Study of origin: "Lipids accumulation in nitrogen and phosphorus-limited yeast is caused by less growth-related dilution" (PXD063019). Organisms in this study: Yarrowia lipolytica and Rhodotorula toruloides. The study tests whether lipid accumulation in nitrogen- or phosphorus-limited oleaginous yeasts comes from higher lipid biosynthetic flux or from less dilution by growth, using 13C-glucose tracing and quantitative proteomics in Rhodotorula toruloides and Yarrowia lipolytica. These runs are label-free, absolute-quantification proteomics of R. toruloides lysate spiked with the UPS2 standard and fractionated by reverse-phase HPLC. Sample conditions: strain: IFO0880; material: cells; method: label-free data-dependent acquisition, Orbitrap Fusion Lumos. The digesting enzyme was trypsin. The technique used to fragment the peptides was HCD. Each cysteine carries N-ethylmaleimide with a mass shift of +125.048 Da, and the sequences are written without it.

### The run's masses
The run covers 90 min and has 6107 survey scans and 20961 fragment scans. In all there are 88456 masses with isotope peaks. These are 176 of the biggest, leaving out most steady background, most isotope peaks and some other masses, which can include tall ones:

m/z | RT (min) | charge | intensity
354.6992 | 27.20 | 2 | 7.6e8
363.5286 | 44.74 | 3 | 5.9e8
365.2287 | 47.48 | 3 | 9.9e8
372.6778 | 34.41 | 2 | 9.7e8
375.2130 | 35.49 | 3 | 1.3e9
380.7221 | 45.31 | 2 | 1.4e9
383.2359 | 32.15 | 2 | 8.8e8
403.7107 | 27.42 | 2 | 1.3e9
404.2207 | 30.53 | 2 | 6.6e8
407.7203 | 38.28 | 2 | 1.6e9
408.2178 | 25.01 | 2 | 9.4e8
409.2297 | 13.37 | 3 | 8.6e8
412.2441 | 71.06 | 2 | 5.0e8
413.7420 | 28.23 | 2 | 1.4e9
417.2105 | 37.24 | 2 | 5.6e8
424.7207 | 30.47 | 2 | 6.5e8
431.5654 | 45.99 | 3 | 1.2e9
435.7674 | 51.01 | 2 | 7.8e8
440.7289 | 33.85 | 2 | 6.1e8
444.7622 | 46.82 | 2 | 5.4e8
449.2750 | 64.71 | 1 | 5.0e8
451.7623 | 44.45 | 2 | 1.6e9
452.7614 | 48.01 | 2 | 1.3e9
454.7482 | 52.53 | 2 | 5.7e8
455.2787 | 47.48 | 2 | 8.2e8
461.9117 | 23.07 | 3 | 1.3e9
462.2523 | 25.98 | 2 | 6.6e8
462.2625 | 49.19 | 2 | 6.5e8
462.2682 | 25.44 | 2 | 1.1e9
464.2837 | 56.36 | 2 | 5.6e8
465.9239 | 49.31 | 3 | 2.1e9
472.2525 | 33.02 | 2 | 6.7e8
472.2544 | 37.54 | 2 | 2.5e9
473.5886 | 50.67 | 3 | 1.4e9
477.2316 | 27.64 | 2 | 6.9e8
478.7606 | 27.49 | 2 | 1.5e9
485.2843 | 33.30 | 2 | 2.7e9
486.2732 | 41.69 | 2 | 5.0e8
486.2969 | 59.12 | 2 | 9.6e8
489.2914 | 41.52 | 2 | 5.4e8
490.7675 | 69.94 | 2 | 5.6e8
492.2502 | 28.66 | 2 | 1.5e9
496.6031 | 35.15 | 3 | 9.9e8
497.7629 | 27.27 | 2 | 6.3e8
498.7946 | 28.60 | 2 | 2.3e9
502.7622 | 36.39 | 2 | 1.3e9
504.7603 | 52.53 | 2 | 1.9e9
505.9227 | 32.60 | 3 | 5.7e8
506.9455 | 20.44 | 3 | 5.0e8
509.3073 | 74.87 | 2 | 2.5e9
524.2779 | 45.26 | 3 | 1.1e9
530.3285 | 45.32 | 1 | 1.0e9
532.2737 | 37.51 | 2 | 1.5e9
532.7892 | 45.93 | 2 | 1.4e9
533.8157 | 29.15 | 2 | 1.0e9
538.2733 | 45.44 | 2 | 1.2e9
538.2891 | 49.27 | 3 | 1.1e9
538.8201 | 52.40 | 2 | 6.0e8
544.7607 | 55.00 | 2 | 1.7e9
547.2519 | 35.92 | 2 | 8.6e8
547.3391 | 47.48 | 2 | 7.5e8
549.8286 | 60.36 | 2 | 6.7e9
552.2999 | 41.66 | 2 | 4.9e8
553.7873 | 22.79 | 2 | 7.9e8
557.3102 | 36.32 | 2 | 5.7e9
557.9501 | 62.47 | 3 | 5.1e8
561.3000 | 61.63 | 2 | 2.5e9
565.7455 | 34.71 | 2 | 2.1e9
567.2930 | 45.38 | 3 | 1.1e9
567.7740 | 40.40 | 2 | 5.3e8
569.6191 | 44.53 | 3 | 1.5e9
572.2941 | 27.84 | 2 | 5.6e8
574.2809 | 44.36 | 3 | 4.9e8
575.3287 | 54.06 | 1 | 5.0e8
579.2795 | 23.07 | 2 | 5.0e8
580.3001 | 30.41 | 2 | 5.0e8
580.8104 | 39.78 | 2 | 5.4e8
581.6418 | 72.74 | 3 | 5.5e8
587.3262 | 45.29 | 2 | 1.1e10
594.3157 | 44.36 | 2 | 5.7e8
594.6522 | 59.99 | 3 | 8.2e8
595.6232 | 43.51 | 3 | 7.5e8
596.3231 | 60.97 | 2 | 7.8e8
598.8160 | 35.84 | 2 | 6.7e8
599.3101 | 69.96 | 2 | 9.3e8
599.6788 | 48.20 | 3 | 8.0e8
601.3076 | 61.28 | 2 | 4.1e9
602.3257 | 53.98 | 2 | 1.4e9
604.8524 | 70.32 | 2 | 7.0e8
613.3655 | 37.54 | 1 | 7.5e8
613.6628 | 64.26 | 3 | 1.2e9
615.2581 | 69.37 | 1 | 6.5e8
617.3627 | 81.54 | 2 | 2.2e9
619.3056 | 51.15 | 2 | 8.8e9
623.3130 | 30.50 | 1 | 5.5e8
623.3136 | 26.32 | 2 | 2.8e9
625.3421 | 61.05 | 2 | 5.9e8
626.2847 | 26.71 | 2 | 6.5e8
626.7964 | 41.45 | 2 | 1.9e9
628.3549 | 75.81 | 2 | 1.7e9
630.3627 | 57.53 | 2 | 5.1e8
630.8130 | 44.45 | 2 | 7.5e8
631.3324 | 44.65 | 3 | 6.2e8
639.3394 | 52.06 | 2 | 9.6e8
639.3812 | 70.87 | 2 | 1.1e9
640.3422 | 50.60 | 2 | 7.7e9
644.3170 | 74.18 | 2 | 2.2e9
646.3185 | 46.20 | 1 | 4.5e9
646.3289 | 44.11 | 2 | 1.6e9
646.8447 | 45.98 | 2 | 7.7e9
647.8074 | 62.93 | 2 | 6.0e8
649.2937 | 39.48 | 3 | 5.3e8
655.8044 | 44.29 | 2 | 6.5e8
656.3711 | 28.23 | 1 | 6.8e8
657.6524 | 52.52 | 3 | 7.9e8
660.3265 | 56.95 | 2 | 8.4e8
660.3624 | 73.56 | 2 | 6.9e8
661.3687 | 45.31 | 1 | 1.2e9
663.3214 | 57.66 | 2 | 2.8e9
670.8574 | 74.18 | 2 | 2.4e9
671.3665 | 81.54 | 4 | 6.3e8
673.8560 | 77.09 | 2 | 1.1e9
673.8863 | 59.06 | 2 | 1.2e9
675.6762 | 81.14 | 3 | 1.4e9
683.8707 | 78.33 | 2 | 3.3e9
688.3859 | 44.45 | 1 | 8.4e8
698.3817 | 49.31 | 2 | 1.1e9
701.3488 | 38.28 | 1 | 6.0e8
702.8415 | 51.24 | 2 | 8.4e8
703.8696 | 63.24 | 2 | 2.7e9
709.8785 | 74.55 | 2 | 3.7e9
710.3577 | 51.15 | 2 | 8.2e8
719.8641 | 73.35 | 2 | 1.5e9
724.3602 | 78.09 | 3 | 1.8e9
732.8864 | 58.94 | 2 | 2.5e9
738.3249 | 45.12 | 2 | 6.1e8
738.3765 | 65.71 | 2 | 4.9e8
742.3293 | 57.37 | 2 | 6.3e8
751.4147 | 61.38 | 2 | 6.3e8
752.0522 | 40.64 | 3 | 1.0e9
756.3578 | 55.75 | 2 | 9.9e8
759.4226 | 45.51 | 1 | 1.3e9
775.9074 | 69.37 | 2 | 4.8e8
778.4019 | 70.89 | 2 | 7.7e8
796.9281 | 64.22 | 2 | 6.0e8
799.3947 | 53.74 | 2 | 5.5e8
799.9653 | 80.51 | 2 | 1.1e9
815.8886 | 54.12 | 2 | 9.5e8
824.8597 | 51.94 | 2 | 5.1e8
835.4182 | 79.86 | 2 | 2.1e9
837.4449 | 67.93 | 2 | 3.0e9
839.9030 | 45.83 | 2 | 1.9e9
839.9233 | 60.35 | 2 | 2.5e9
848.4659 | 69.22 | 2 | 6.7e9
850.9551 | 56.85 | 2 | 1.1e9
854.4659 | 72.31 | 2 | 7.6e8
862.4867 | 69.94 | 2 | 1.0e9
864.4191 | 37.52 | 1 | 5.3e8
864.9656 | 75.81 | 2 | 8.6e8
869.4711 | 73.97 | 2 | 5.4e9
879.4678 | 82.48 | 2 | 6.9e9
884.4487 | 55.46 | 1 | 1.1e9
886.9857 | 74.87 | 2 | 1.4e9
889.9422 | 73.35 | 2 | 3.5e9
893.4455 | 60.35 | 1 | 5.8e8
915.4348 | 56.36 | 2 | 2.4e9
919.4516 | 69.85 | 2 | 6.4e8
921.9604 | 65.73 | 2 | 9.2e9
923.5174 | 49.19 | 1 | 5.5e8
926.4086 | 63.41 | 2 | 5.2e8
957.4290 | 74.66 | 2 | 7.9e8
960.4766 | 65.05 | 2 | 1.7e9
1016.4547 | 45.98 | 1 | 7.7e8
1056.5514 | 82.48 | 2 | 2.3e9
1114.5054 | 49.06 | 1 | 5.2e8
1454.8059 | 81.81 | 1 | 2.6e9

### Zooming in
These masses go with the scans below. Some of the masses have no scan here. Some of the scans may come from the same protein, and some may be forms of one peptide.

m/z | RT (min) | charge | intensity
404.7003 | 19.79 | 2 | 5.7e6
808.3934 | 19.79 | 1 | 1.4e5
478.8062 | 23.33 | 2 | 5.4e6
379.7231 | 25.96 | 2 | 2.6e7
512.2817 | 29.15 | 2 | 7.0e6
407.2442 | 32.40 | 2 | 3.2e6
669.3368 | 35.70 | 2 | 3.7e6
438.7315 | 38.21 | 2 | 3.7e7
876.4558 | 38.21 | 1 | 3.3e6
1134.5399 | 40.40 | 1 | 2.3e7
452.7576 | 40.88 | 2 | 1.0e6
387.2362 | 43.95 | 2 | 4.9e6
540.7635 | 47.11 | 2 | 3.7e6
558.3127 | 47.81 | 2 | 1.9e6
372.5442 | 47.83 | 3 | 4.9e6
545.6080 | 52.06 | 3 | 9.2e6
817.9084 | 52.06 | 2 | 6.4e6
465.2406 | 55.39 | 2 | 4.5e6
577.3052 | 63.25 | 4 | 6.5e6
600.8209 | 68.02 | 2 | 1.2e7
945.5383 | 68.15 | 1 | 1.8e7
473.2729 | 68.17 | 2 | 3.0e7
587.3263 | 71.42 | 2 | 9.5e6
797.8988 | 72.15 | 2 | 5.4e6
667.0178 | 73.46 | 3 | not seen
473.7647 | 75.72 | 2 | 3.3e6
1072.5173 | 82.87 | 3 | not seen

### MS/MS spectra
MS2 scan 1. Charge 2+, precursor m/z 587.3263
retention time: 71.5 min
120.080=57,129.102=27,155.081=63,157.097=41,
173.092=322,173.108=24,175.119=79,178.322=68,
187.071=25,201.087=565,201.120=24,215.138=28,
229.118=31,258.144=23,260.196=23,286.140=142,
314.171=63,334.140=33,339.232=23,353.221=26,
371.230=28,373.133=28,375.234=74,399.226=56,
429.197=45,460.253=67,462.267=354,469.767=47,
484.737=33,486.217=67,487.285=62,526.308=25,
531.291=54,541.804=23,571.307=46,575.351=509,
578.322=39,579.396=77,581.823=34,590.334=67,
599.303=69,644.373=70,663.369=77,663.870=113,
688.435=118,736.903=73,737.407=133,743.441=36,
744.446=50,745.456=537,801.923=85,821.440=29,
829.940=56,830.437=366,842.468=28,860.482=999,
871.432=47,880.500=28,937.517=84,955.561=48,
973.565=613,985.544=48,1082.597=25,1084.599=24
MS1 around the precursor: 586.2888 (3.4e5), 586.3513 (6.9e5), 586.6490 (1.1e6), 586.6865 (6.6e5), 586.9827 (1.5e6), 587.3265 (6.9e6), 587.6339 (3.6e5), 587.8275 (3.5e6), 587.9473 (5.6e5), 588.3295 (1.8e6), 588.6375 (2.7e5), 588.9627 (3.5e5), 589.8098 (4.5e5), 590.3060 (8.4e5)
ID: AEIDGLISSLR
Est. probability: 99%
Alternative assignments: nothing close
Source protein: BY PROTMAP: gi|647397490|emb|CDR40527.1| RHTO0S05e04566g1_1 [Rhodosporidium toruloides] (FGENESH: predicted gene_6.354, A0A0K3CK21)
Peaks accounted for:
173.092,a_2
175.119,y_1
201.087,b_2
229.118,int(ID)
314.171,b_3
371.230,int(GLIS)
375.234,y_3
399.226,int(IDGL)
429.197,b_4
462.267,y_4
486.217,b_5
487.285,y_9^2
571.307,a_6
575.351,y_5
578.322,parent-H2O^2
599.303,b_6
688.435,y_6
745.456,y_7
842.468,y_8-H2O
860.482,y_8
955.561,y_9-H2O
973.565,y_9
1084.599,y_10-H2O
Probable second peptide in the scan: VGEFFQIGHVIAPSTR, charge 3, m/z 586.65; its peaks: b_2 157.097, b_3 286.140, y_4 460.253, y_5 531.291, y_6 644.373, y_7 743.441, y_8 880.500, y_9 937.517

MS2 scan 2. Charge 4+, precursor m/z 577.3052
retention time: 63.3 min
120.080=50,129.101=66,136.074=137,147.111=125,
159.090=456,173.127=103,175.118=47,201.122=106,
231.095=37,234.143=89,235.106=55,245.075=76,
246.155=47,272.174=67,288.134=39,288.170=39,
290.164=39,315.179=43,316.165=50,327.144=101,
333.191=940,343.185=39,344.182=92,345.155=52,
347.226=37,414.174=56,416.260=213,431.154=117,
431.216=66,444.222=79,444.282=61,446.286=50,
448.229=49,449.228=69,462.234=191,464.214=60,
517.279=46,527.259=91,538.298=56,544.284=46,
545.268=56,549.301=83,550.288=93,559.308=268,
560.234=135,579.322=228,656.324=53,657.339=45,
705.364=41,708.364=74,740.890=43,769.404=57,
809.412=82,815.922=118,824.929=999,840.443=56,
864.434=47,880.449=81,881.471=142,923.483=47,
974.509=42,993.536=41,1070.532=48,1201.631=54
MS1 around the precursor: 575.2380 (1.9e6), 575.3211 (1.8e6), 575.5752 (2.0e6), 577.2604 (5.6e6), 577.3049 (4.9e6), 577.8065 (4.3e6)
ID: LSGTWIPAAHAHALATEYGIAR
Est. probability: 99%
Alternative assignments: nothing close
Source protein: BY PROTMAP: gi|342320734|gb|EGU12673.1| Proteophosphoglycan ppg4 [Rhodotorula glutinis ATCC 204091] (FGENESH: predicted gene_1.530, A0A0K3C4U4)
Peaks accounted for:
136.074,Y immonium
159.090,W immonium
173.127,a_2
175.118,y_1
201.122,b_2
231.095,int(TE)
246.155,y_2
288.134,int(TW)
290.164,y_5^2
327.144,int(GTW-H2O)
345.155,int(GTW)
416.260,y_4
448.229,int(PAAHA)
517.279,a_5
527.259,b_5-H2O
544.284,b_11-H2O^2
545.268,b_5
550.288,y_16^3
579.322,y_5
657.339,b_13^2
705.364,y_13^2
708.364,y_6
740.890,y_14^2
769.404,parent^3
809.412,y_7
815.922,y_16-H2O^2
824.929,y_16^2
880.449,y_8
881.471,y_17^2
974.509,y_18^2
993.536,y_9
1201.631,y_11

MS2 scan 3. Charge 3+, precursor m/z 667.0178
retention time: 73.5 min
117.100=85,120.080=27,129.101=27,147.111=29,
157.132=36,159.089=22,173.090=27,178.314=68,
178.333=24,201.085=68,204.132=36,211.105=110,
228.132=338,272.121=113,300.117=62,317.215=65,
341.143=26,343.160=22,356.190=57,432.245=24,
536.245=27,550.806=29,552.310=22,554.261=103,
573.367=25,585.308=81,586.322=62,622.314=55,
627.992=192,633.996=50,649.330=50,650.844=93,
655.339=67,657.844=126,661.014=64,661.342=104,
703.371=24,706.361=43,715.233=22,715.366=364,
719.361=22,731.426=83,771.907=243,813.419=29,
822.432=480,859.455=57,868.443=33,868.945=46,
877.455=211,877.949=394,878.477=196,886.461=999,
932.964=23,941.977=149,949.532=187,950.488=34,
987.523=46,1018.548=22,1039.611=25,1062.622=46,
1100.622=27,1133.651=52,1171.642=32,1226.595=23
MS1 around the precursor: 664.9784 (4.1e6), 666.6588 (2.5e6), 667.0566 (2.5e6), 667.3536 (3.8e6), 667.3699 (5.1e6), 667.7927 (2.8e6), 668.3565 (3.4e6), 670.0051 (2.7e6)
ID: VQQTIEEALQGVRDDLGK
Est. probability: 99%
Alternative assignments: nothing close
Source protein: RHTO0S15e04918g1_1 (RHTO0S_15e04918g, A0A061BDI5)
Peaks accounted for:
129.101,y_1-H2O
147.111,y_1
173.090,int(EA-CO)
201.085,int(EA)
204.132,y_2
211.105,b_2-NH3
228.132,b_2
317.215,y_3
356.190,b_3
432.245,y_4
550.806,y_10^2
552.310,b_5-H2O
586.322,y_11^2
633.996,y_17^3
650.844,y_12^2
661.014,parent-H2O^3
661.342,parent-NH3^3
703.371,y_6
706.361,y_13-H2O^2
715.366,y_13^2
771.907,y_14^2
813.419,y_15-H2O^2
822.432,y_15^2
859.455,y_8
877.455,y_16-H2O^2
877.949,y_16-NH3^2
886.461,y_16^2
941.977,y_17-NH3^2
950.488,y_17^2
987.523,y_9
1171.642,y_11

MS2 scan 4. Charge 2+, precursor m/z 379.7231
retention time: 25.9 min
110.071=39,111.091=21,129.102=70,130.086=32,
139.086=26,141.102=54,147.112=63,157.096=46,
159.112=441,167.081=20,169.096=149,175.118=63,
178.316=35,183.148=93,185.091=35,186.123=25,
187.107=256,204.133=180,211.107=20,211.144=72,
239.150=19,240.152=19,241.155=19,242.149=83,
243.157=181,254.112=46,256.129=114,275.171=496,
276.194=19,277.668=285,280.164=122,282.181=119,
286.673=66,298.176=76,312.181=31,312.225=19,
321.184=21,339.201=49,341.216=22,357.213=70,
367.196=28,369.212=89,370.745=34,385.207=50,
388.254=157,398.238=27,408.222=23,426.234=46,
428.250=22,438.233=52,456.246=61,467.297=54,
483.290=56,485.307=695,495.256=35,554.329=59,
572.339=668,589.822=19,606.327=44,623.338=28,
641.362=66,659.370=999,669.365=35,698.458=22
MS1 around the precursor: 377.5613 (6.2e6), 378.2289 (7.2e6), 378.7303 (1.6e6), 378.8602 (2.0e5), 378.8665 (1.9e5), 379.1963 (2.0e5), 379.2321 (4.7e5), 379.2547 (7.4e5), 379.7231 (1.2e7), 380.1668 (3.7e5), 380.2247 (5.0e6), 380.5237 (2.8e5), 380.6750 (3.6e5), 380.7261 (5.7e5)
ID: VSSPLAGK
Est. probability: 99%
Alternative assignments: nothing close
Source protein: BY PROTMAP: gi|342320734|gb|EGU12673.1| Proteophosphoglycan ppg4 [Rhodotorula glutinis ATCC 204091] (FGENESH: predicted gene_1.530, A0A0K3C4U4)
Peaks accounted for:
129.102,y_1-H2O
130.086,y_1-NH3
147.112,y_1
157.096,int(SP-CO)
159.112,a_2
167.081,int(SP-H2O)
169.096,b_2-H2O
183.148,int(PL-CO)
185.091,int(SP)
186.123,y_2-H2O
187.107,b_2
204.133,y_2
211.144,int(PL)
242.149,int(LAG)
243.157,y_5^2
256.129,b_3-H2O
275.171,y_3
277.668,y_6-H2O^2
280.164,int(SPL-H2O)
282.181,int(PLA)
286.673,y_6^2
298.176,int(SPL)
321.184,y_7-H2O^2
339.201,int(PLAG)
369.212,int(SPLA)
385.207,int(SSPL)
388.254,y_4
485.307,y_5
554.329,y_6-H2O
572.339,y_6
641.362,y_7-H2O
659.370,y_7

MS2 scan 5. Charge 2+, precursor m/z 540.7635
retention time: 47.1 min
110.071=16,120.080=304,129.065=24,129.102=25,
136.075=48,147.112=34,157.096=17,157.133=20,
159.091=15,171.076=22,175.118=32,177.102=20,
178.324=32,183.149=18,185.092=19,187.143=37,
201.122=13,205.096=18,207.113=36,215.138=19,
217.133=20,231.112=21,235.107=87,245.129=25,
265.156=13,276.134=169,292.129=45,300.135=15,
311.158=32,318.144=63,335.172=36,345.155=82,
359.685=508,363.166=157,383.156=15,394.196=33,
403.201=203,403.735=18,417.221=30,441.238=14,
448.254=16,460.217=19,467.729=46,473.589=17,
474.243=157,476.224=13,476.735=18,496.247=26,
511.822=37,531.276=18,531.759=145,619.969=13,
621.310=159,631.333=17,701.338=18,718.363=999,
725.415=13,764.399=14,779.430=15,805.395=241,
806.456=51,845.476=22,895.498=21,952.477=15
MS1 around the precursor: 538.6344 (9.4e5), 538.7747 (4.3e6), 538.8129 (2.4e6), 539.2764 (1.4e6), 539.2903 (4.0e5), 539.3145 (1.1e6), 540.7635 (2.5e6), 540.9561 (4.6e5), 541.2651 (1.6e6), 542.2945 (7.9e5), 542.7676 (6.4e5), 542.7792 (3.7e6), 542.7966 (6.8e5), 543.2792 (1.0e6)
ID: AGFSPFGGNAR
Est. probability: 99%
Alternative assignments: nothing close
Source protein: Uncharacterized protein (FGENESH: predicted gene_6.253, A0A0K3CG27)
Peaks accounted for:
120.080,F immonium
129.065,b_2
157.096,int(SP-CO)
175.118,y_1
177.102,int(GF-CO)
185.092,int(SP)
205.096,int(GF)
207.113,int(FS-CO)
217.133,int(PF-CO)
235.107,int(FS)
245.129,int(PF)
276.134,b_3
292.129,int(GFS)
311.158,y_6^2
335.172,a_4
345.155,b_4-H2O
359.685,y_7^2
363.166,b_4
394.196,y_8-H2O^2
403.201,y_8^2
417.221,y_4
460.217,b_5
467.729,y_9-H2O^2
474.243,y_5
476.735,y_9^2
531.759,parent-H2O^2
621.310,y_6
701.338,y_7-NH3
718.363,y_7
805.395,y_8

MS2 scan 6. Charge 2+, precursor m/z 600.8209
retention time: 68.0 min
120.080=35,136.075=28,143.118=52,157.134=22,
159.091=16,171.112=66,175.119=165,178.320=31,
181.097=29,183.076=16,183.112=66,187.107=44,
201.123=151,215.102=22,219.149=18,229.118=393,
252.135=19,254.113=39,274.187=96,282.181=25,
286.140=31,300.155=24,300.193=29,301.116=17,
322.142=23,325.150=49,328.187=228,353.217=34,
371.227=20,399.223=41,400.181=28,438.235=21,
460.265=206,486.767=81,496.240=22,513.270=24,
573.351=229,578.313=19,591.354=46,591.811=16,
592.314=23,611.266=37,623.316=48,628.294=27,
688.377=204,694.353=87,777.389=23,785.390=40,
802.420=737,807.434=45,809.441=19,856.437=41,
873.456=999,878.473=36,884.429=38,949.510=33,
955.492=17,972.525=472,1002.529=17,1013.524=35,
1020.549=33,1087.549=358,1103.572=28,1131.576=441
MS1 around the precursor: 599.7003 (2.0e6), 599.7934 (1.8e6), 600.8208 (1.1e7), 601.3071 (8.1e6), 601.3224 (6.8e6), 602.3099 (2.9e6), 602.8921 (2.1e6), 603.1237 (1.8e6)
ID: LDVANDLWVR
Est. probability: 99%
Alternative assignments: nothing close
Source protein: Nucleus protein (AAT19DRAFT_16226, A0A2T0A645)
Peaks accounted for:
143.118,int(VA-CO)
159.091,W immonium
171.112,int(VA)
175.119,y_1
187.107,int(DV-CO)
201.123,a_2
215.102,int(DV)
229.118,b_2
274.187,y_2
286.140,int(DVA)
300.193,a_3
301.116,int(AND)
328.187,b_3
371.227,a_4
399.223,b_4
400.181,int(DVAN)
460.265,y_3
486.767,y_8^2
496.240,b_5-NH3
513.270,b_5
573.351,y_4
591.811,parent-H2O^2
592.314,parent-NH3^2
611.266,b_6-NH3
628.294,b_6
688.377,y_5
785.390,y_6-NH3
802.420,y_6
856.437,y_7-NH3
873.456,y_7
955.492,y_8-NH3
972.525,y_8
1087.549,y_9

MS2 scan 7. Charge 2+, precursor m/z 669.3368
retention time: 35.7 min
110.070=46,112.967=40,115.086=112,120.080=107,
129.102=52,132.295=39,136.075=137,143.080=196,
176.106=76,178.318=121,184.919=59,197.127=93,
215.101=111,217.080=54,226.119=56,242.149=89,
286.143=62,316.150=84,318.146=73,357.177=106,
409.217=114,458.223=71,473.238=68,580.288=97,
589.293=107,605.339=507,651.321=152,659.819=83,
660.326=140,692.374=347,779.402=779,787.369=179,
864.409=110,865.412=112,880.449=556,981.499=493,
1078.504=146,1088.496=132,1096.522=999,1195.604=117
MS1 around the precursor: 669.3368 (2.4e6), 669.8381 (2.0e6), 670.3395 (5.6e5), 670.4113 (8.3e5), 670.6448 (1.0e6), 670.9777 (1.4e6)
ID: AAVDTTSSPVAYR
Est. probability: 99%
Alternative assignments: nothing close
Source protein: FGENESH: predicted gene_12.56 protein (FGENESH: predicted gene_12.56, A0A0K3CNI9)
Peaks accounted for:
115.086,a_2
136.075,Y immonium
143.080,b_2
197.127,int(PV)
215.101,int(VD)
217.080,int(DT)
242.149,b_3
316.150,int(VDT)
357.177,b_4
409.217,y_3
458.223,b_5
589.293,y_11-H2O^2
605.339,y_5
660.326,parent-H2O^2
692.374,y_6
779.402,y_7
880.449,y_8
981.499,y_9
1078.504,y_10-H2O
1096.522,y_10
1195.604,y_11

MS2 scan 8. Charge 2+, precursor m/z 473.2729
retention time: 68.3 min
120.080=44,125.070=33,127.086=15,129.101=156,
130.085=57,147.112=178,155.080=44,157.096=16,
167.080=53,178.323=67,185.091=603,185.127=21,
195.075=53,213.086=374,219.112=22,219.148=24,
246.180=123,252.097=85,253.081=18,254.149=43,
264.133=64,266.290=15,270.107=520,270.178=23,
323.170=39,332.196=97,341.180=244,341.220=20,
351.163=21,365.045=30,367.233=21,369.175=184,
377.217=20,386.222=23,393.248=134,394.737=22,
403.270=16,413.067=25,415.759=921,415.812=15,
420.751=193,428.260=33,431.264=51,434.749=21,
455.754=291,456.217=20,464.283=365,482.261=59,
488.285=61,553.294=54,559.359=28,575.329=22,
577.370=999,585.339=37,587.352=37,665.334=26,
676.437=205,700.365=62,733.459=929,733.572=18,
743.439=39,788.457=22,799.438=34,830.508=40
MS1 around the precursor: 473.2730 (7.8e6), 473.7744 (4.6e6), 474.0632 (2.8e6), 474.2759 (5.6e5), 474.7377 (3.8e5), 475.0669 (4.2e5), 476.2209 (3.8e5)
ID: DPGVLAFVK
Est. probability: 99%
Alternative assignments: nothing close
Source protein: uS12 prolyl 3,4-dihydroxylase (AAT19DRAFT_12793, A0A2T0ACP0)
Peaks accounted for:
120.080,F immonium
127.086,int(PG-CO)
129.101,y_1-H2O
130.085,y_1-NH3
147.112,y_1
155.080,int(PG)
157.096,int(GV)
185.091,a_2
185.127,int(LA)
195.075,b_2-H2O
213.086,b_2
219.112,int(AF)
246.180,y_2
252.097,b_3-H2O
254.149,int(PGV)
270.107,b_3
270.178,int(GVL)
332.196,int(LAF)
341.180,a_4
341.220,int(GVLA)
351.163,b_4-H2O
367.233,y_7^2
369.175,b_4
393.248,y_3
415.759,y_8^2
431.264,int(VLAF)
464.283,y_4
482.261,b_5
553.294,b_6
577.370,y_5
585.339,int(PGVLAF)
676.437,y_6
700.365,b_7
733.459,y_7
799.438,b_8
830.508,y_8

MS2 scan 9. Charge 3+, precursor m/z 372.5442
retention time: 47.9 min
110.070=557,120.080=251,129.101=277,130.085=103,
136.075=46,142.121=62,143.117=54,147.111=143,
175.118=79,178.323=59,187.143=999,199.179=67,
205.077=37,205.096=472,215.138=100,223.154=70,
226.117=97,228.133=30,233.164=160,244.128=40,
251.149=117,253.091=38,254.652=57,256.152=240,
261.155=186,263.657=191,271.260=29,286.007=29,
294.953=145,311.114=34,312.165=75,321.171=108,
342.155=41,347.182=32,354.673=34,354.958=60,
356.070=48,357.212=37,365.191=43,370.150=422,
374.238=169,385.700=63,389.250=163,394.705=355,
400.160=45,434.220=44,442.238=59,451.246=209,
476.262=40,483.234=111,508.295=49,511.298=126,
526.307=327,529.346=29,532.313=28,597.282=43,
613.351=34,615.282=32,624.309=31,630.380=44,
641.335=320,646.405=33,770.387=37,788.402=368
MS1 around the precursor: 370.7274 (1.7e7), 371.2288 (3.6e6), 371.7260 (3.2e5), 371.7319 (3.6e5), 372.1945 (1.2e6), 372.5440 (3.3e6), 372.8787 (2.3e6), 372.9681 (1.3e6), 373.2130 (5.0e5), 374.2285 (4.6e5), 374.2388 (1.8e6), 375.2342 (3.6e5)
ID: TIIFDHTIR
Est. probability: 99%
Alternative assignments: nothing close
Source protein: FAD-linked sulfhydryl oxidase ALR (AAT19DRAFT_11643, A0A2S9ZW50)
Peaks accounted for:
110.070,H immonium
120.080,F immonium
175.118,y_1
187.143,a_2
215.138,b_2
253.091,int(DH)
254.652,y_4-H2O^2
263.657,y_4^2
312.165,y_5-H2O^2
321.171,y_5^2
385.700,y_6-H2O^2
389.250,y_3
394.705,y_6^2
400.160,int(FDH)
442.238,y_7-H2O^2
451.246,y_7^2
508.295,y_4-H2O
526.307,y_4
624.309,y_5-NH3
641.335,y_5
770.387,y_6-H2O
788.402,y_6

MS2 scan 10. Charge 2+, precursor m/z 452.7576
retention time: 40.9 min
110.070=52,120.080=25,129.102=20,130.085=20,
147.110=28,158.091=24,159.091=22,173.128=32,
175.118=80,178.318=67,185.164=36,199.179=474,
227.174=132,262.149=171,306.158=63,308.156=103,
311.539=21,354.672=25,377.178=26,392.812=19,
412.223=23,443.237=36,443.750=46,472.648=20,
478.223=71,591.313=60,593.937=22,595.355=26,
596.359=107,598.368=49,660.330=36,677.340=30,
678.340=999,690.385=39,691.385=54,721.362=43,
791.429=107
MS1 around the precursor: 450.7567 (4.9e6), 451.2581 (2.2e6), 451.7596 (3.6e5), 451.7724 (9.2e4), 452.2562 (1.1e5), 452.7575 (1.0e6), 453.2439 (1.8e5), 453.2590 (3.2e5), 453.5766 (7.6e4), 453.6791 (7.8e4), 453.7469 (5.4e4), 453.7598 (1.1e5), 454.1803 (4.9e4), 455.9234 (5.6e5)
ID: IISSLESR
Est. probability: 80%
Alternative assignments: something else [20%]
Source protein: RHTO0S13e02784g1_1 (RHTO0S_13e02784g, A0A061BAB3), if the peptide is right
Peaks accounted for:
158.091,y_1-NH3
175.118,y_1
199.179,a_2
227.174,b_2
262.149,y_2
443.750,parent-H2O^2
591.313,y_5
660.330,y_6-H2O
678.340,y_6
791.429,y_7

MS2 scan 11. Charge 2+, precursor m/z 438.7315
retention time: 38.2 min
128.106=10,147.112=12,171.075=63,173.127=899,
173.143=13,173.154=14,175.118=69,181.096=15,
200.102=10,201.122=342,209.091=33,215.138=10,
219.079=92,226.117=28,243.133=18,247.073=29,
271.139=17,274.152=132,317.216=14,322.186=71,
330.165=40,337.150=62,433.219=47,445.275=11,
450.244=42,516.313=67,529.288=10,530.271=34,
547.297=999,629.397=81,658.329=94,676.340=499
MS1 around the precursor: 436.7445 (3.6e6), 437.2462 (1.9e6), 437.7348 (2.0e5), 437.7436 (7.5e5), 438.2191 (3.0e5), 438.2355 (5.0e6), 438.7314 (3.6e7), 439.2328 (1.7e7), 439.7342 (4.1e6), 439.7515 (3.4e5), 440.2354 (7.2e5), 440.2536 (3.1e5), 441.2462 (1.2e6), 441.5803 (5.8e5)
ID: SLEPQFR
Est. probability: 99%
Alternative assignments: nothing close
Source protein: Ribosome assembly factor mrt4 (RHTO0S_02e11034g, A0A061AP37)
Peaks accounted for:
173.127,a_2
175.118,y_1
201.122,b_2
215.138,int(LE-CO)
226.117,int(PQ)
243.133,int(LE)
274.152,y_4^2
322.186,y_2
330.165,b_3
433.219,y_3-NH3
450.244,y_3
529.288,y_4-H2O
530.271,y_4-NH3
547.297,y_4
658.329,y_5-H2O
676.340,y_5

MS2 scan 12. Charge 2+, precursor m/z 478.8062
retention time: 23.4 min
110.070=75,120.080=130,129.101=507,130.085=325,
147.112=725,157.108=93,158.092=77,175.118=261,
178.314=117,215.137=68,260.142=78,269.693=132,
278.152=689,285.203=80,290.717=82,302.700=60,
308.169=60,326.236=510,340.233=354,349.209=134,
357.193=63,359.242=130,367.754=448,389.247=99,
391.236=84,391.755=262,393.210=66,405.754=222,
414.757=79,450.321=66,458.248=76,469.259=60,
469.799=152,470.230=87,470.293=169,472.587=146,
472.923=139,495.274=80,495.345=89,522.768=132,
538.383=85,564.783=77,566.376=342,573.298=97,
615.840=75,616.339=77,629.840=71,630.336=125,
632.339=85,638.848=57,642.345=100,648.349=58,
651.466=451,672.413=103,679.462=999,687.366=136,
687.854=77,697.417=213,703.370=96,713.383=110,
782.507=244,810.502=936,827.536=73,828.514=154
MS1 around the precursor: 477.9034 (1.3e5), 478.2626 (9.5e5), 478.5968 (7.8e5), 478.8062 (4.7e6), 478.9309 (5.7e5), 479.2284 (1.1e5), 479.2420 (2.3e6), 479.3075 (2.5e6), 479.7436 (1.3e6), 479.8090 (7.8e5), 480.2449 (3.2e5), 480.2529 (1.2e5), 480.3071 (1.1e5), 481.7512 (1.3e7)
ID: RKPLALMK
Est. probability: 98%
Alternative assignments: nothing close
Source protein: 40S ribosomal protein s15 (Rt10032_c03g1631, A0A511KDW7)
Peaks accounted for:
129.101,y_1-H2O
130.085,y_1-NH3
147.112,y_1
260.142,y_2-H2O
278.152,y_2
285.203,b_2
340.233,b_6^2
391.236,y_3
405.754,b_7^2
469.799,parent-H2O^2
470.293,parent-NH3^2
495.345,b_4
538.383,a_5
566.376,b_5
651.466,a_6
672.413,y_6
679.462,b_6
782.507,a_7
810.502,b_7

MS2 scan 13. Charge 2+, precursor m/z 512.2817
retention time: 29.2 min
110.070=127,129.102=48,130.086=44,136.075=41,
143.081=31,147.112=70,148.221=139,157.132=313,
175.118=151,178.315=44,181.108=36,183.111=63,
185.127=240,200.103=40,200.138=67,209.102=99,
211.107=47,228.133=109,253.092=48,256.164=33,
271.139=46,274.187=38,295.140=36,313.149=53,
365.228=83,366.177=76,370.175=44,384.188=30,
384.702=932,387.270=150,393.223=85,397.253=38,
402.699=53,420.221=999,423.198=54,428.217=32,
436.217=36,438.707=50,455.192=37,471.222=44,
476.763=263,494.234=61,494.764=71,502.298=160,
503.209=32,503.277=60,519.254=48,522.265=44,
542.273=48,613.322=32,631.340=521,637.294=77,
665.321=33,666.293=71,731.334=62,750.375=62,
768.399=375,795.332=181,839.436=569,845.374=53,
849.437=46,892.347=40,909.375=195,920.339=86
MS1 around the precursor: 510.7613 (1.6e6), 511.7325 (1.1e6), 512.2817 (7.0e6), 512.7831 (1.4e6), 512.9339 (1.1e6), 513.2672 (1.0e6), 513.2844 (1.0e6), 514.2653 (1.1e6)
ID: ALAHEDLVR
Est. probability: 99%
Alternative assignments: nothing close
Source protein: RING-type E3 ubiquitin transferase (FGENESH: predicted gene_1.545, A0A0K3C4V6)
Peaks accounted for:
110.070,H immonium
157.132,a_2
175.118,y_1
181.108,int(AH-CO)
185.127,b_2
209.102,int(AH)
256.164,b_3
274.187,y_2
365.228,a_4
384.702,y_6^2
387.270,y_3
393.223,b_4
420.221,y_7^2
476.763,y_8^2
502.298,y_4
503.277,parent-H2O^2
522.265,b_5
631.340,y_5
637.294,b_6
750.375,b_7
768.399,y_6
839.436,y_7
849.437,b_8
Probable second peptide in the scan: LNEM(+15.99)GWEK, charge 2, m/z 511.73; its peaks: y_1 147.112, b_2 228.133, y_4 519.254, y_5 666.293, y_6 795.332, y_7 909.375

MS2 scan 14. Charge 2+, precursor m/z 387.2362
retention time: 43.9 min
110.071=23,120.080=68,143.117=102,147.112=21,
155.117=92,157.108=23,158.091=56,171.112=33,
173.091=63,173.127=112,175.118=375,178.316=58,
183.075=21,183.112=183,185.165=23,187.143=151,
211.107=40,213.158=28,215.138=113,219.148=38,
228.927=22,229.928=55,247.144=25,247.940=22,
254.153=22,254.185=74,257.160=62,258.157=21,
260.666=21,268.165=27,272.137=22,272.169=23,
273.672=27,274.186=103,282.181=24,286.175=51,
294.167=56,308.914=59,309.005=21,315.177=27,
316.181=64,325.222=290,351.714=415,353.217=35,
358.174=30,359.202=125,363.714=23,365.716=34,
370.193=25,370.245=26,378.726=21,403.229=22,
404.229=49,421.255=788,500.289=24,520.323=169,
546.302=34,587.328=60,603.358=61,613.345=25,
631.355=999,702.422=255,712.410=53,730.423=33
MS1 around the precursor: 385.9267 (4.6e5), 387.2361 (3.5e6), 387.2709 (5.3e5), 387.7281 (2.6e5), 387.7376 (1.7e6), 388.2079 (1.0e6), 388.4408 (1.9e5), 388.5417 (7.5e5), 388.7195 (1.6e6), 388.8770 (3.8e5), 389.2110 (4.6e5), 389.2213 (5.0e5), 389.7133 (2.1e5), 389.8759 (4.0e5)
ID: AVT(-18.01)VFVR
Est. probability: 90%
Alternative assignments: nothing close
Source protein: T-complex protein 1 subunit epsilon (FGENESH: predicted gene_17.4, A0A0K3CS15)
Peaks accounted for:
120.080,F immonium
143.117,a_2
155.117,int(VT(-18.01)-CO)
157.108,y_1-H2O
158.091,y_1-NH3
171.112,b_2
175.118,y_1
183.112,int(VT(-18.01))
219.148,int(VF-CO)
247.144,int(VF)
254.153,b_3
257.160,y_2-NH3
260.666,y_4^2
274.186,y_2
282.181,int(VT(-18.01)V)
325.222,a_4
351.714,y_6^2
353.217,b_4
378.726,parent-NH3^2
404.229,y_3-NH3
421.255,y_3
500.289,b_5
520.323,y_4
603.358,y_5
702.422,y_6

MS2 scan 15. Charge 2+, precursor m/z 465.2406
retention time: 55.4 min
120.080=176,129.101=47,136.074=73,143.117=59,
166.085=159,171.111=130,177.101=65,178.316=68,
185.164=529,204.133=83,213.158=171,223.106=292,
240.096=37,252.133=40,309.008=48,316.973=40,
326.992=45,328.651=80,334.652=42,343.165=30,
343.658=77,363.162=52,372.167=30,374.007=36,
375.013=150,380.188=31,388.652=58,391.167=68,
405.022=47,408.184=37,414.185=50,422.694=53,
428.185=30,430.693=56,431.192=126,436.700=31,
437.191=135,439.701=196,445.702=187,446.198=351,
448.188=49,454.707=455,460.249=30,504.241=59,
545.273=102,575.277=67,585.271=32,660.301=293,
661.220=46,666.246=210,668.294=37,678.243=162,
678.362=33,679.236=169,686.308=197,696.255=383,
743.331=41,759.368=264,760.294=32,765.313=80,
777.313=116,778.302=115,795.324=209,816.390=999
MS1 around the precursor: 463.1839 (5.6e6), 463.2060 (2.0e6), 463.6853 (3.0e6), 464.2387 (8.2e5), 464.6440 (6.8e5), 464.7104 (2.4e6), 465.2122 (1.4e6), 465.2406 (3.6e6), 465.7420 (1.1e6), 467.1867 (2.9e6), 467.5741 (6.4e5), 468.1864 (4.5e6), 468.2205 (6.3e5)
ID: LGVDCLGK
Est. probability: 99%
Alternative assignments: nothing close
Source protein: T-complex protein 1 subunit epsilon (FGENESH: predicted gene_17.4, A0A0K3CS15)
Peaks accounted for:
129.101,y_1-H2O
143.117,a_2
171.111,b_2
204.133,y_2
380.188,y_6^2
545.273,y_4
660.301,y_5
759.368,y_6
816.390,y_7

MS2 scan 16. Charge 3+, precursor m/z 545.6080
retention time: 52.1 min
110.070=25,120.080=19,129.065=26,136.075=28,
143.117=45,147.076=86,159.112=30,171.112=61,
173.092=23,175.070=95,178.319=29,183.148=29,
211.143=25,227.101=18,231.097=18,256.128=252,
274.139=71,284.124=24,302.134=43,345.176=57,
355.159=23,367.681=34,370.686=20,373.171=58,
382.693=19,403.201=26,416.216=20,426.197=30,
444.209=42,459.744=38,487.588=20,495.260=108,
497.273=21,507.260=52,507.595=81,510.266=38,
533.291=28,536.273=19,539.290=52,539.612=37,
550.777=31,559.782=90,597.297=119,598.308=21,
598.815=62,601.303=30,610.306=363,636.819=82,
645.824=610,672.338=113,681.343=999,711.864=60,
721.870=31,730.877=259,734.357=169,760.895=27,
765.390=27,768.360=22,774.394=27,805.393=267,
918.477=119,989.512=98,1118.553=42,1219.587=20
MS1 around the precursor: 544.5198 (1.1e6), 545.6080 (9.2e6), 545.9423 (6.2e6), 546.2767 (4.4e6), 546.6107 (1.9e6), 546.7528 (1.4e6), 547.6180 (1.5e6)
ID: SSVAATEAIAHSFTSR
Est. probability: 99%
Alternative assignments: nothing close
Source protein: BY PROTMAP: gi|647397490|emb|CDR40527.1| RHTO0S05e04566g1_1 [Rhodosporidium toruloides] (FGENESH: predicted gene_6.354, A0A0K3CK21)
Peaks accounted for:
110.070,H immonium
120.080,F immonium
143.117,int(VA-CO)
147.076,a_2
171.112,int(VA)
173.092,int(AT)
175.070,b_2
231.097,int(TE)
256.128,b_3-H2O
274.139,b_3
284.124,int(ATE-H2O)
302.134,int(ATE)
345.176,b_4
367.681,y_6^2
373.171,int(AATE)
403.201,y_7^2
416.216,b_5
459.744,y_8^2
487.588,y_14^3
495.260,y_9^2
510.266,y_4
550.777,y_10-H2O^2
559.782,y_10^2
597.297,y_5
601.303,y_11-H2O^2
610.306,y_11^2
636.819,b_13^2
645.824,y_12^2
672.338,y_13-H2O^2
681.343,y_13^2
721.870,y_14-H2O^2
730.877,y_14^2
734.357,y_6
765.390,y_15-H2O^2
774.394,y_15^2
805.393,y_7
918.477,y_8
989.512,y_9
1118.553,y_10

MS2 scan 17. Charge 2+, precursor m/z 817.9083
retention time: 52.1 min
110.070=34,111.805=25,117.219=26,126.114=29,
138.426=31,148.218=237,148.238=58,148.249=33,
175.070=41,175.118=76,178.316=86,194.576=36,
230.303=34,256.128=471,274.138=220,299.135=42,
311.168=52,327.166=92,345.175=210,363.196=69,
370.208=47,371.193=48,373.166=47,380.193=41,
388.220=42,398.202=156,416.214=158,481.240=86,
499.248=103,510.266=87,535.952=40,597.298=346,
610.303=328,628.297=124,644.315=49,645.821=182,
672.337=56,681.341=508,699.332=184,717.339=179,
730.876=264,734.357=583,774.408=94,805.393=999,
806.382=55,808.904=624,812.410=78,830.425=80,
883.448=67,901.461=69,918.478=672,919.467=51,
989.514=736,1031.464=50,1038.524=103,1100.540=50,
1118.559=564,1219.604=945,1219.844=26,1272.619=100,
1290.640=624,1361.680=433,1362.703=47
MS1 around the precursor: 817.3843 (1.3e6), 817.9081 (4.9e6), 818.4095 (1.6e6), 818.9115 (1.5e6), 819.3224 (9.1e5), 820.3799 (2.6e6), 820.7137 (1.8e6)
The same neutral mass as scan 16, at another charge and at about the same time. Recurring here: that scan's y_7, y_8, y_9, y_10, y_11^2, y_12^2, y_13^2 and y_14^2.
ID: SSVAATEAIAHSFTSR
Est. probability: 99%
Alternative assignments: nothing close
Source protein: BY PROTMAP: gi|647397490|emb|CDR40527.1| RHTO0S05e04566g1_1 [Rhodosporidium toruloides] (FGENESH: predicted gene_6.354, A0A0K3CK21)
Peaks accounted for:
110.070,H immonium
175.070,b_2
175.118,y_1
256.128,b_3-H2O
274.138,b_3
327.166,b_4-H2O
345.175,b_4
363.196,y_3
388.220,a_5
398.202,b_5-H2O
416.214,b_5
499.248,b_6-H2O
510.266,y_4
597.298,y_5
610.303,y_11^2
628.297,b_7-H2O
645.821,y_12^2
672.337,y_13-H2O^2
681.341,y_13^2
699.332,b_8-H2O
717.339,b_8
730.876,y_14^2
734.357,y_6
805.393,y_7
808.904,parent-H2O^2
812.410,b_9-H2O
830.425,b_9
883.448,b_10-H2O
901.461,b_10
918.478,y_8
989.514,y_9
1038.524,b_11
1100.540,y_10-H2O
1118.559,y_10
1219.604,y_11
1272.619,b_13
1290.640,y_12
1361.680,y_13

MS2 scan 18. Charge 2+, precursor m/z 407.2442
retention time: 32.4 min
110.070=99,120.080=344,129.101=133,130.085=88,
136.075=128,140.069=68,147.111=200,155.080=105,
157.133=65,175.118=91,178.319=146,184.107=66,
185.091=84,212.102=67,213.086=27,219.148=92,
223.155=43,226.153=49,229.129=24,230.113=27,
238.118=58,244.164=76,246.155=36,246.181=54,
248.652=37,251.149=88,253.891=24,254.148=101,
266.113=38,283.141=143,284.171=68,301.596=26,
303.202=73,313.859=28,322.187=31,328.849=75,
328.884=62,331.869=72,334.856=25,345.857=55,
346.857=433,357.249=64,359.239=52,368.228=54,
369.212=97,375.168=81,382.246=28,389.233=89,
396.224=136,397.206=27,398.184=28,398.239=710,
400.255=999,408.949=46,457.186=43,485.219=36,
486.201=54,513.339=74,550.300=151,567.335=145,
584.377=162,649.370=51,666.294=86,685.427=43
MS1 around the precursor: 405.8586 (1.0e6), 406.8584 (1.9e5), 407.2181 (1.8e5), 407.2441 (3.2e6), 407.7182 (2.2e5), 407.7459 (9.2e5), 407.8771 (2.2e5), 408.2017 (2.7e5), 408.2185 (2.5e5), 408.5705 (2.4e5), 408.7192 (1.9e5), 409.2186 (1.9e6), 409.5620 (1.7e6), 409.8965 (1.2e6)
ID: QTAIPGVK
Est. probability: 99%
Alternative assignments: nothing close
Source protein: Endoplasmic reticulum junction formation protein lunapark (FGENESH: predicted gene_2.153, A0A0K3C8D3)
Peaks accounted for:
129.101,y_1-H2O
130.085,y_1-NH3
147.111,y_1
155.080,int(PG)
212.102,b_2-H2O
213.086,b_2-NH3
230.113,b_2
246.181,y_2
254.148,int(PGV)
283.141,b_3-H2O
303.202,y_3
382.246,y_4-H2O
396.224,b_4-H2O
397.206,b_4-NH3
398.239,parent-H2O^2
400.255,y_4
513.339,y_5
550.300,b_6-H2O
584.377,y_6
649.370,b_7-H2O
685.427,y_7

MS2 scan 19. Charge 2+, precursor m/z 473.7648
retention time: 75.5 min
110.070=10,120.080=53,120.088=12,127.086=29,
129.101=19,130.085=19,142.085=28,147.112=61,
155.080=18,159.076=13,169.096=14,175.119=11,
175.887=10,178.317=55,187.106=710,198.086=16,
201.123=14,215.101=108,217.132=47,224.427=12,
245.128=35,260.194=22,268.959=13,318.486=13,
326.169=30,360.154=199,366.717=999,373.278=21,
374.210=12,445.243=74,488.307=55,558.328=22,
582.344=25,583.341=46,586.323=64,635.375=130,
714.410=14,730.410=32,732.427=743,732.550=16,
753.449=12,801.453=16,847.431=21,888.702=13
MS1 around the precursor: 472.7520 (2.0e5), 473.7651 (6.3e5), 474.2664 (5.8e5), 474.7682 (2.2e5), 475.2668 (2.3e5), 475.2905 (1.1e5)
ID: DVPFDLIK
Est. probability: 99%
Alternative assignments: nothing close
Source protein: T-complex protein 1 subunit epsilon (FGENESH: predicted gene_17.4, A0A0K3CS15)
Peaks accounted for:
120.080,F immonium
129.101,y_1-H2O
130.085,y_1-NH3
147.112,y_1
187.106,a_2
215.101,b_2
217.132,int(PF-CO)
245.128,int(PF)
260.194,y_2
360.154,int(PFD)
366.717,y_6^2
373.278,y_3
488.307,y_4
586.323,int(PFDLI)
635.375,y_5
714.410,y_6-H2O
732.427,y_6

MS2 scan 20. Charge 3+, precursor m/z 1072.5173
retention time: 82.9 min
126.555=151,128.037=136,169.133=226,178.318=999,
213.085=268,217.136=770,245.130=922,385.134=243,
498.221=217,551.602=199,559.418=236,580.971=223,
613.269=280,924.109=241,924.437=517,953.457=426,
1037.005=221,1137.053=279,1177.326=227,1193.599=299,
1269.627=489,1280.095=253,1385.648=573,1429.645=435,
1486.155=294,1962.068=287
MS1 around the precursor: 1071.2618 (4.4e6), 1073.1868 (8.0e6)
ID: IMISPDGDITVTNDGATIMGQMQVEHEIAK with an M+1 precursor
Est. probability: 60%
Alternative assignments: something else [40%]
Source protein: T-complex protein 1 subunit epsilon (FGENESH: predicted gene_17.4, A0A0K3CS15), if the peptide is right
Peaks accounted for:
213.085,int(PD)
217.136,a_2
245.130,b_2
385.134,int(PDGD)
498.221,int(PDGDI)
924.437,b_9-H2O
1037.005,y_19^2
1137.053,y_21^2
1193.599,y_22^2
1269.627,y_11
1385.648,y_26^2

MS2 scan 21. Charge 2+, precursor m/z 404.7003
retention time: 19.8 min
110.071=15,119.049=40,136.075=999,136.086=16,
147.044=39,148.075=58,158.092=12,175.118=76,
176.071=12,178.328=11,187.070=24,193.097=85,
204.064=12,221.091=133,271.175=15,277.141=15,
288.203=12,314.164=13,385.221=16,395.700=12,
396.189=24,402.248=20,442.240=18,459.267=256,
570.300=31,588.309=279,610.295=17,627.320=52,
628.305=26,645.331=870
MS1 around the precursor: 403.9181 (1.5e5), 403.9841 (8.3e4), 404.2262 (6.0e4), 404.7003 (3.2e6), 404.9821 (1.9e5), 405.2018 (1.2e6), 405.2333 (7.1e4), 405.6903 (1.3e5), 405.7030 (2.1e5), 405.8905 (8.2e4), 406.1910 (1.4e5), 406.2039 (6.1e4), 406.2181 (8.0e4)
ID: YGEGNLR
Est. probability: 99%
Alternative assignments: nothing close
Source protein: BY PROTMAP: gi|472580296|gb|EMS18112.1| phosphatidylserine decarboxylase [Rhodosporidium toruloides NP11] gi|647394254|emb|CDR35482.1| RHTO0S01e00232g1_1 [Rhodosporidium toruloides] (FGENESH: predicted gene_10.336, A0A0K3CL03)
Peaks accounted for:
136.075,Y immonium
158.092,y_1-NH3
175.118,y_1
187.070,int(GE)
193.097,a_2
221.091,b_2
271.175,y_2-NH3
288.203,y_2
314.164,y_6-H2O^2
385.221,y_3-NH3
395.700,parent-H2O^2
396.189,parent-NH3^2
402.248,y_3
442.240,y_4-NH3
459.267,y_4
570.300,y_5-H2O
588.309,y_5
627.320,y_6-H2O
628.305,y_6-NH3
645.331,y_6

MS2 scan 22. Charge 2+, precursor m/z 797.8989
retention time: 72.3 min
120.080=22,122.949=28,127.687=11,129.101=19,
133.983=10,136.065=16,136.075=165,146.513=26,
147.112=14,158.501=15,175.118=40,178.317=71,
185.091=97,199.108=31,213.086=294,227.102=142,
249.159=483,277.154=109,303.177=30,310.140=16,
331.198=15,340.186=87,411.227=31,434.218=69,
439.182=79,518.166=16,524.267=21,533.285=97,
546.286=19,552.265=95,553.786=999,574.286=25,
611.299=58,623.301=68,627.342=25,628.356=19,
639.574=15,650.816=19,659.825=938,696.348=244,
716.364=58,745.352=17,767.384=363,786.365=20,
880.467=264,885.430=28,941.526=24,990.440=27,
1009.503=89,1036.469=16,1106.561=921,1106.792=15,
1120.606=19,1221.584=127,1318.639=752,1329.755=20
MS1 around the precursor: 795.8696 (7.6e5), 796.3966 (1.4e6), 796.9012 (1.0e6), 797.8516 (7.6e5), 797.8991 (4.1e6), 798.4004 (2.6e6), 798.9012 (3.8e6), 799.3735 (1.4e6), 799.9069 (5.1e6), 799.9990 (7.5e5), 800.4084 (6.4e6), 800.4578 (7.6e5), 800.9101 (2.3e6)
ID: YIPDPELAYVMQR
Est. probability: 99%
Alternative assignments: nothing close
Source protein: 4-hydroxy-3-methoxy-5-polyprenylbenzoate decarboxylase (FGENESH: predicted gene_10.331, A0A0K3CKZ8)
Peaks accounted for:
136.075,Y immonium
175.118,y_1
185.091,int(PD-CO)
199.108,int(PE-CO)
213.086,int(PD)
227.102,int(PE)
249.159,a_2
277.154,b_2
303.177,y_2
310.140,int(PDP)
340.186,int(PEL)
434.218,y_3
439.182,int(PDPE)
533.285,y_4
552.265,int(PDPEL)
553.786,y_9^2
574.286,int(PELAY)
611.299,y_10^2
623.301,int(PDPELA)
650.816,y_11-H2O^2
659.825,y_11^2
696.348,y_5
716.364,y_12^2
767.384,y_6
880.467,y_7
1009.503,y_8
1106.561,y_9
1221.584,y_10
1318.639,y_11

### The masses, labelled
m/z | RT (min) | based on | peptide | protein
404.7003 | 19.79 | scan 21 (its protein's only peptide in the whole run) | YGEGNLR | BY PROTMAP: gi|472580296|gb|EMS18112.1| phosphatidylserine decarboxylase [Rhodosporidium toruloides NP11] gi|647394254|emb|CDR35482.1| RHTO0S01e00232g1_1 [Rhodosporidium toruloides] (A0A0K3CL03) (rests on one peptide)
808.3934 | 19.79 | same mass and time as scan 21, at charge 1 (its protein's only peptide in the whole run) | YGEGNLR | BY PROTMAP: gi|472580296|gb|EMS18112.1| phosphatidylserine decarboxylase [Rhodosporidium toruloides NP11] gi|647394254|emb|CDR35482.1| RHTO0S01e00232g1_1 [Rhodosporidium toruloides] (A0A0K3CL03) (rests on one peptide)
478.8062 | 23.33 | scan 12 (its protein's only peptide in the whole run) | RKPLALMK | 40S ribosomal protein s15 (A0A511KDW7) (rests on one peptide)
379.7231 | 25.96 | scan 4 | VSSPLAGK | BY PROTMAP: gi|342320734|gb|EGU12673.1| Proteophosphoglycan ppg4 [Rhodotorula glutinis ATCC 204091] (A0A0K3C4U4)
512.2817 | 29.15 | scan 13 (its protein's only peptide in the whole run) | ALAHEDLVR | RING-type E3 ubiquitin transferase (A0A0K3C4V6) (rests on one peptide)
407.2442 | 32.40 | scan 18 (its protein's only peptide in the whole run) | QTAIPGVK | Endoplasmic reticulum junction formation protein lunapark (A0A0K3C8D3) (rests on one peptide)
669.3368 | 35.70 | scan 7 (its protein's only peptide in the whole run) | AAVDTTSSPVAYR | FGENESH: predicted gene_12.56 protein (A0A0K3CNI9) (rests on one peptide)
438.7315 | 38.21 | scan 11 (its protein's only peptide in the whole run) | SLEPQFR | Ribosome assembly factor mrt4 (A0A061AP37) (rests on one peptide)
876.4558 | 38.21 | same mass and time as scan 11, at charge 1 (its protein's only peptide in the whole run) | SLEPQFR | Ribosome assembly factor mrt4 (A0A061AP37) (rests on one peptide)
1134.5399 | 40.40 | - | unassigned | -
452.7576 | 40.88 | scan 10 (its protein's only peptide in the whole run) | IISSLESR (uncertain) | RHTO0S13e02784g1_1 (A0A061BAB3), if the peptide is right (rests on one peptide)
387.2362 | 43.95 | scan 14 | AVT(-18.01)VFVR | T-complex protein 1 subunit epsilon (A0A0K3CS15)
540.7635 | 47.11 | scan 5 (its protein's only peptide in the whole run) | AGFSPFGGNAR | Uncharacterized protein (A0A0K3CG27) (rests on one peptide)
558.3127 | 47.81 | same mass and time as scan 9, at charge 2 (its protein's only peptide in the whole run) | TIIFDHTIR | FAD-linked sulfhydryl oxidase ALR (A0A2S9ZW50) (rests on one peptide)
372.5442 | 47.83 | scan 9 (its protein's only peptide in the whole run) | TIIFDHTIR | FAD-linked sulfhydryl oxidase ALR (A0A2S9ZW50) (rests on one peptide)
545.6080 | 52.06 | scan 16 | SSVAATEAIAHSFTSR | BY PROTMAP: gi|647397490|emb|CDR40527.1| RHTO0S05e04566g1_1 [Rhodosporidium toruloides] (A0A0K3CK21)
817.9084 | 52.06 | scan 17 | SSVAATEAIAHSFTSR | BY PROTMAP: gi|647397490|emb|CDR40527.1| RHTO0S05e04566g1_1 [Rhodosporidium toruloides] (A0A0K3CK21)
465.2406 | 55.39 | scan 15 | LGVDCLGK | T-complex protein 1 subunit epsilon (A0A0K3CS15)
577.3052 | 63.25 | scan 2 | LSGTWIPAAHAHALATEYGIAR | BY PROTMAP: gi|342320734|gb|EGU12673.1| Proteophosphoglycan ppg4 [Rhodotorula glutinis ATCC 204091] (A0A0K3C4U4)
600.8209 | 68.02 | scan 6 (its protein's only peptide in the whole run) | LDVANDLWVR | Nucleus protein (A0A2T0A645) (rests on one peptide)
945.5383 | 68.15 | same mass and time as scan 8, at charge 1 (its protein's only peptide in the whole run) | DPGVLAFVK | uS12 prolyl 3,4-dihydroxylase (A0A2T0ACP0) (rests on one peptide)
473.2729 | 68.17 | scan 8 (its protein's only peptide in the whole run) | DPGVLAFVK | uS12 prolyl 3,4-dihydroxylase (A0A2T0ACP0) (rests on one peptide)
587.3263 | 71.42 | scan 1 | AEIDGLISSLR | BY PROTMAP: gi|647397490|emb|CDR40527.1| RHTO0S05e04566g1_1 [Rhodosporidium toruloides] (A0A0K3CK21)
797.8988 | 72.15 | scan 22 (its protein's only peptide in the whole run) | YIPDPELAYVMQR | 4-hydroxy-3-methoxy-5-polyprenylbenzoate decarboxylase (A0A0K3CKZ8) (rests on one peptide)
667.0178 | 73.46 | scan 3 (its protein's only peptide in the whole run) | VQQTIEEALQGVRDDLGK | RHTO0S15e04918g1_1 (A0A061BDI5) (rests on one peptide)
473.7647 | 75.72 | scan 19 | DVPFDLIK | T-complex protein 1 subunit epsilon (A0A0K3CS15)
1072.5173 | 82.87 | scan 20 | IMISPDGDITVTNDGATIMGQMQVEHEIAK with an M+1 precursor (uncertain) | T-complex protein 1 subunit epsilon (A0A0K3CS15), if the peptide is right

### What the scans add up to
- Scans 1, 16 and 17: 2 peptides of BY PROTMAP: gi|647397490|emb|CDR40527.1| RHTO0S05e04566g1_1 [Rhodosporidium toruloides] (FGENESH: predicted gene_6.354, A0A0K3CK21). These scans cover residues 830-840 and 965-980 of its 1106 residues.
- Scans 2 and 4: 2 peptides of BY PROTMAP: gi|342320734|gb|EGU12673.1| Proteophosphoglycan ppg4 [Rhodotorula glutinis ATCC 204091] (FGENESH: predicted gene_1.530, A0A0K3C4U4). These scans cover residues 210-231 and 272-279 of its 1547 residues.
- Scans 14, 15 and 19: 3 peptides of T-complex protein 1 subunit epsilon (FGENESH: predicted gene_17.4, A0A0K3CS15). These scans cover residues 206-213, 385-391 and 492-499 of its 548 residues. Scan 20 may belong here too.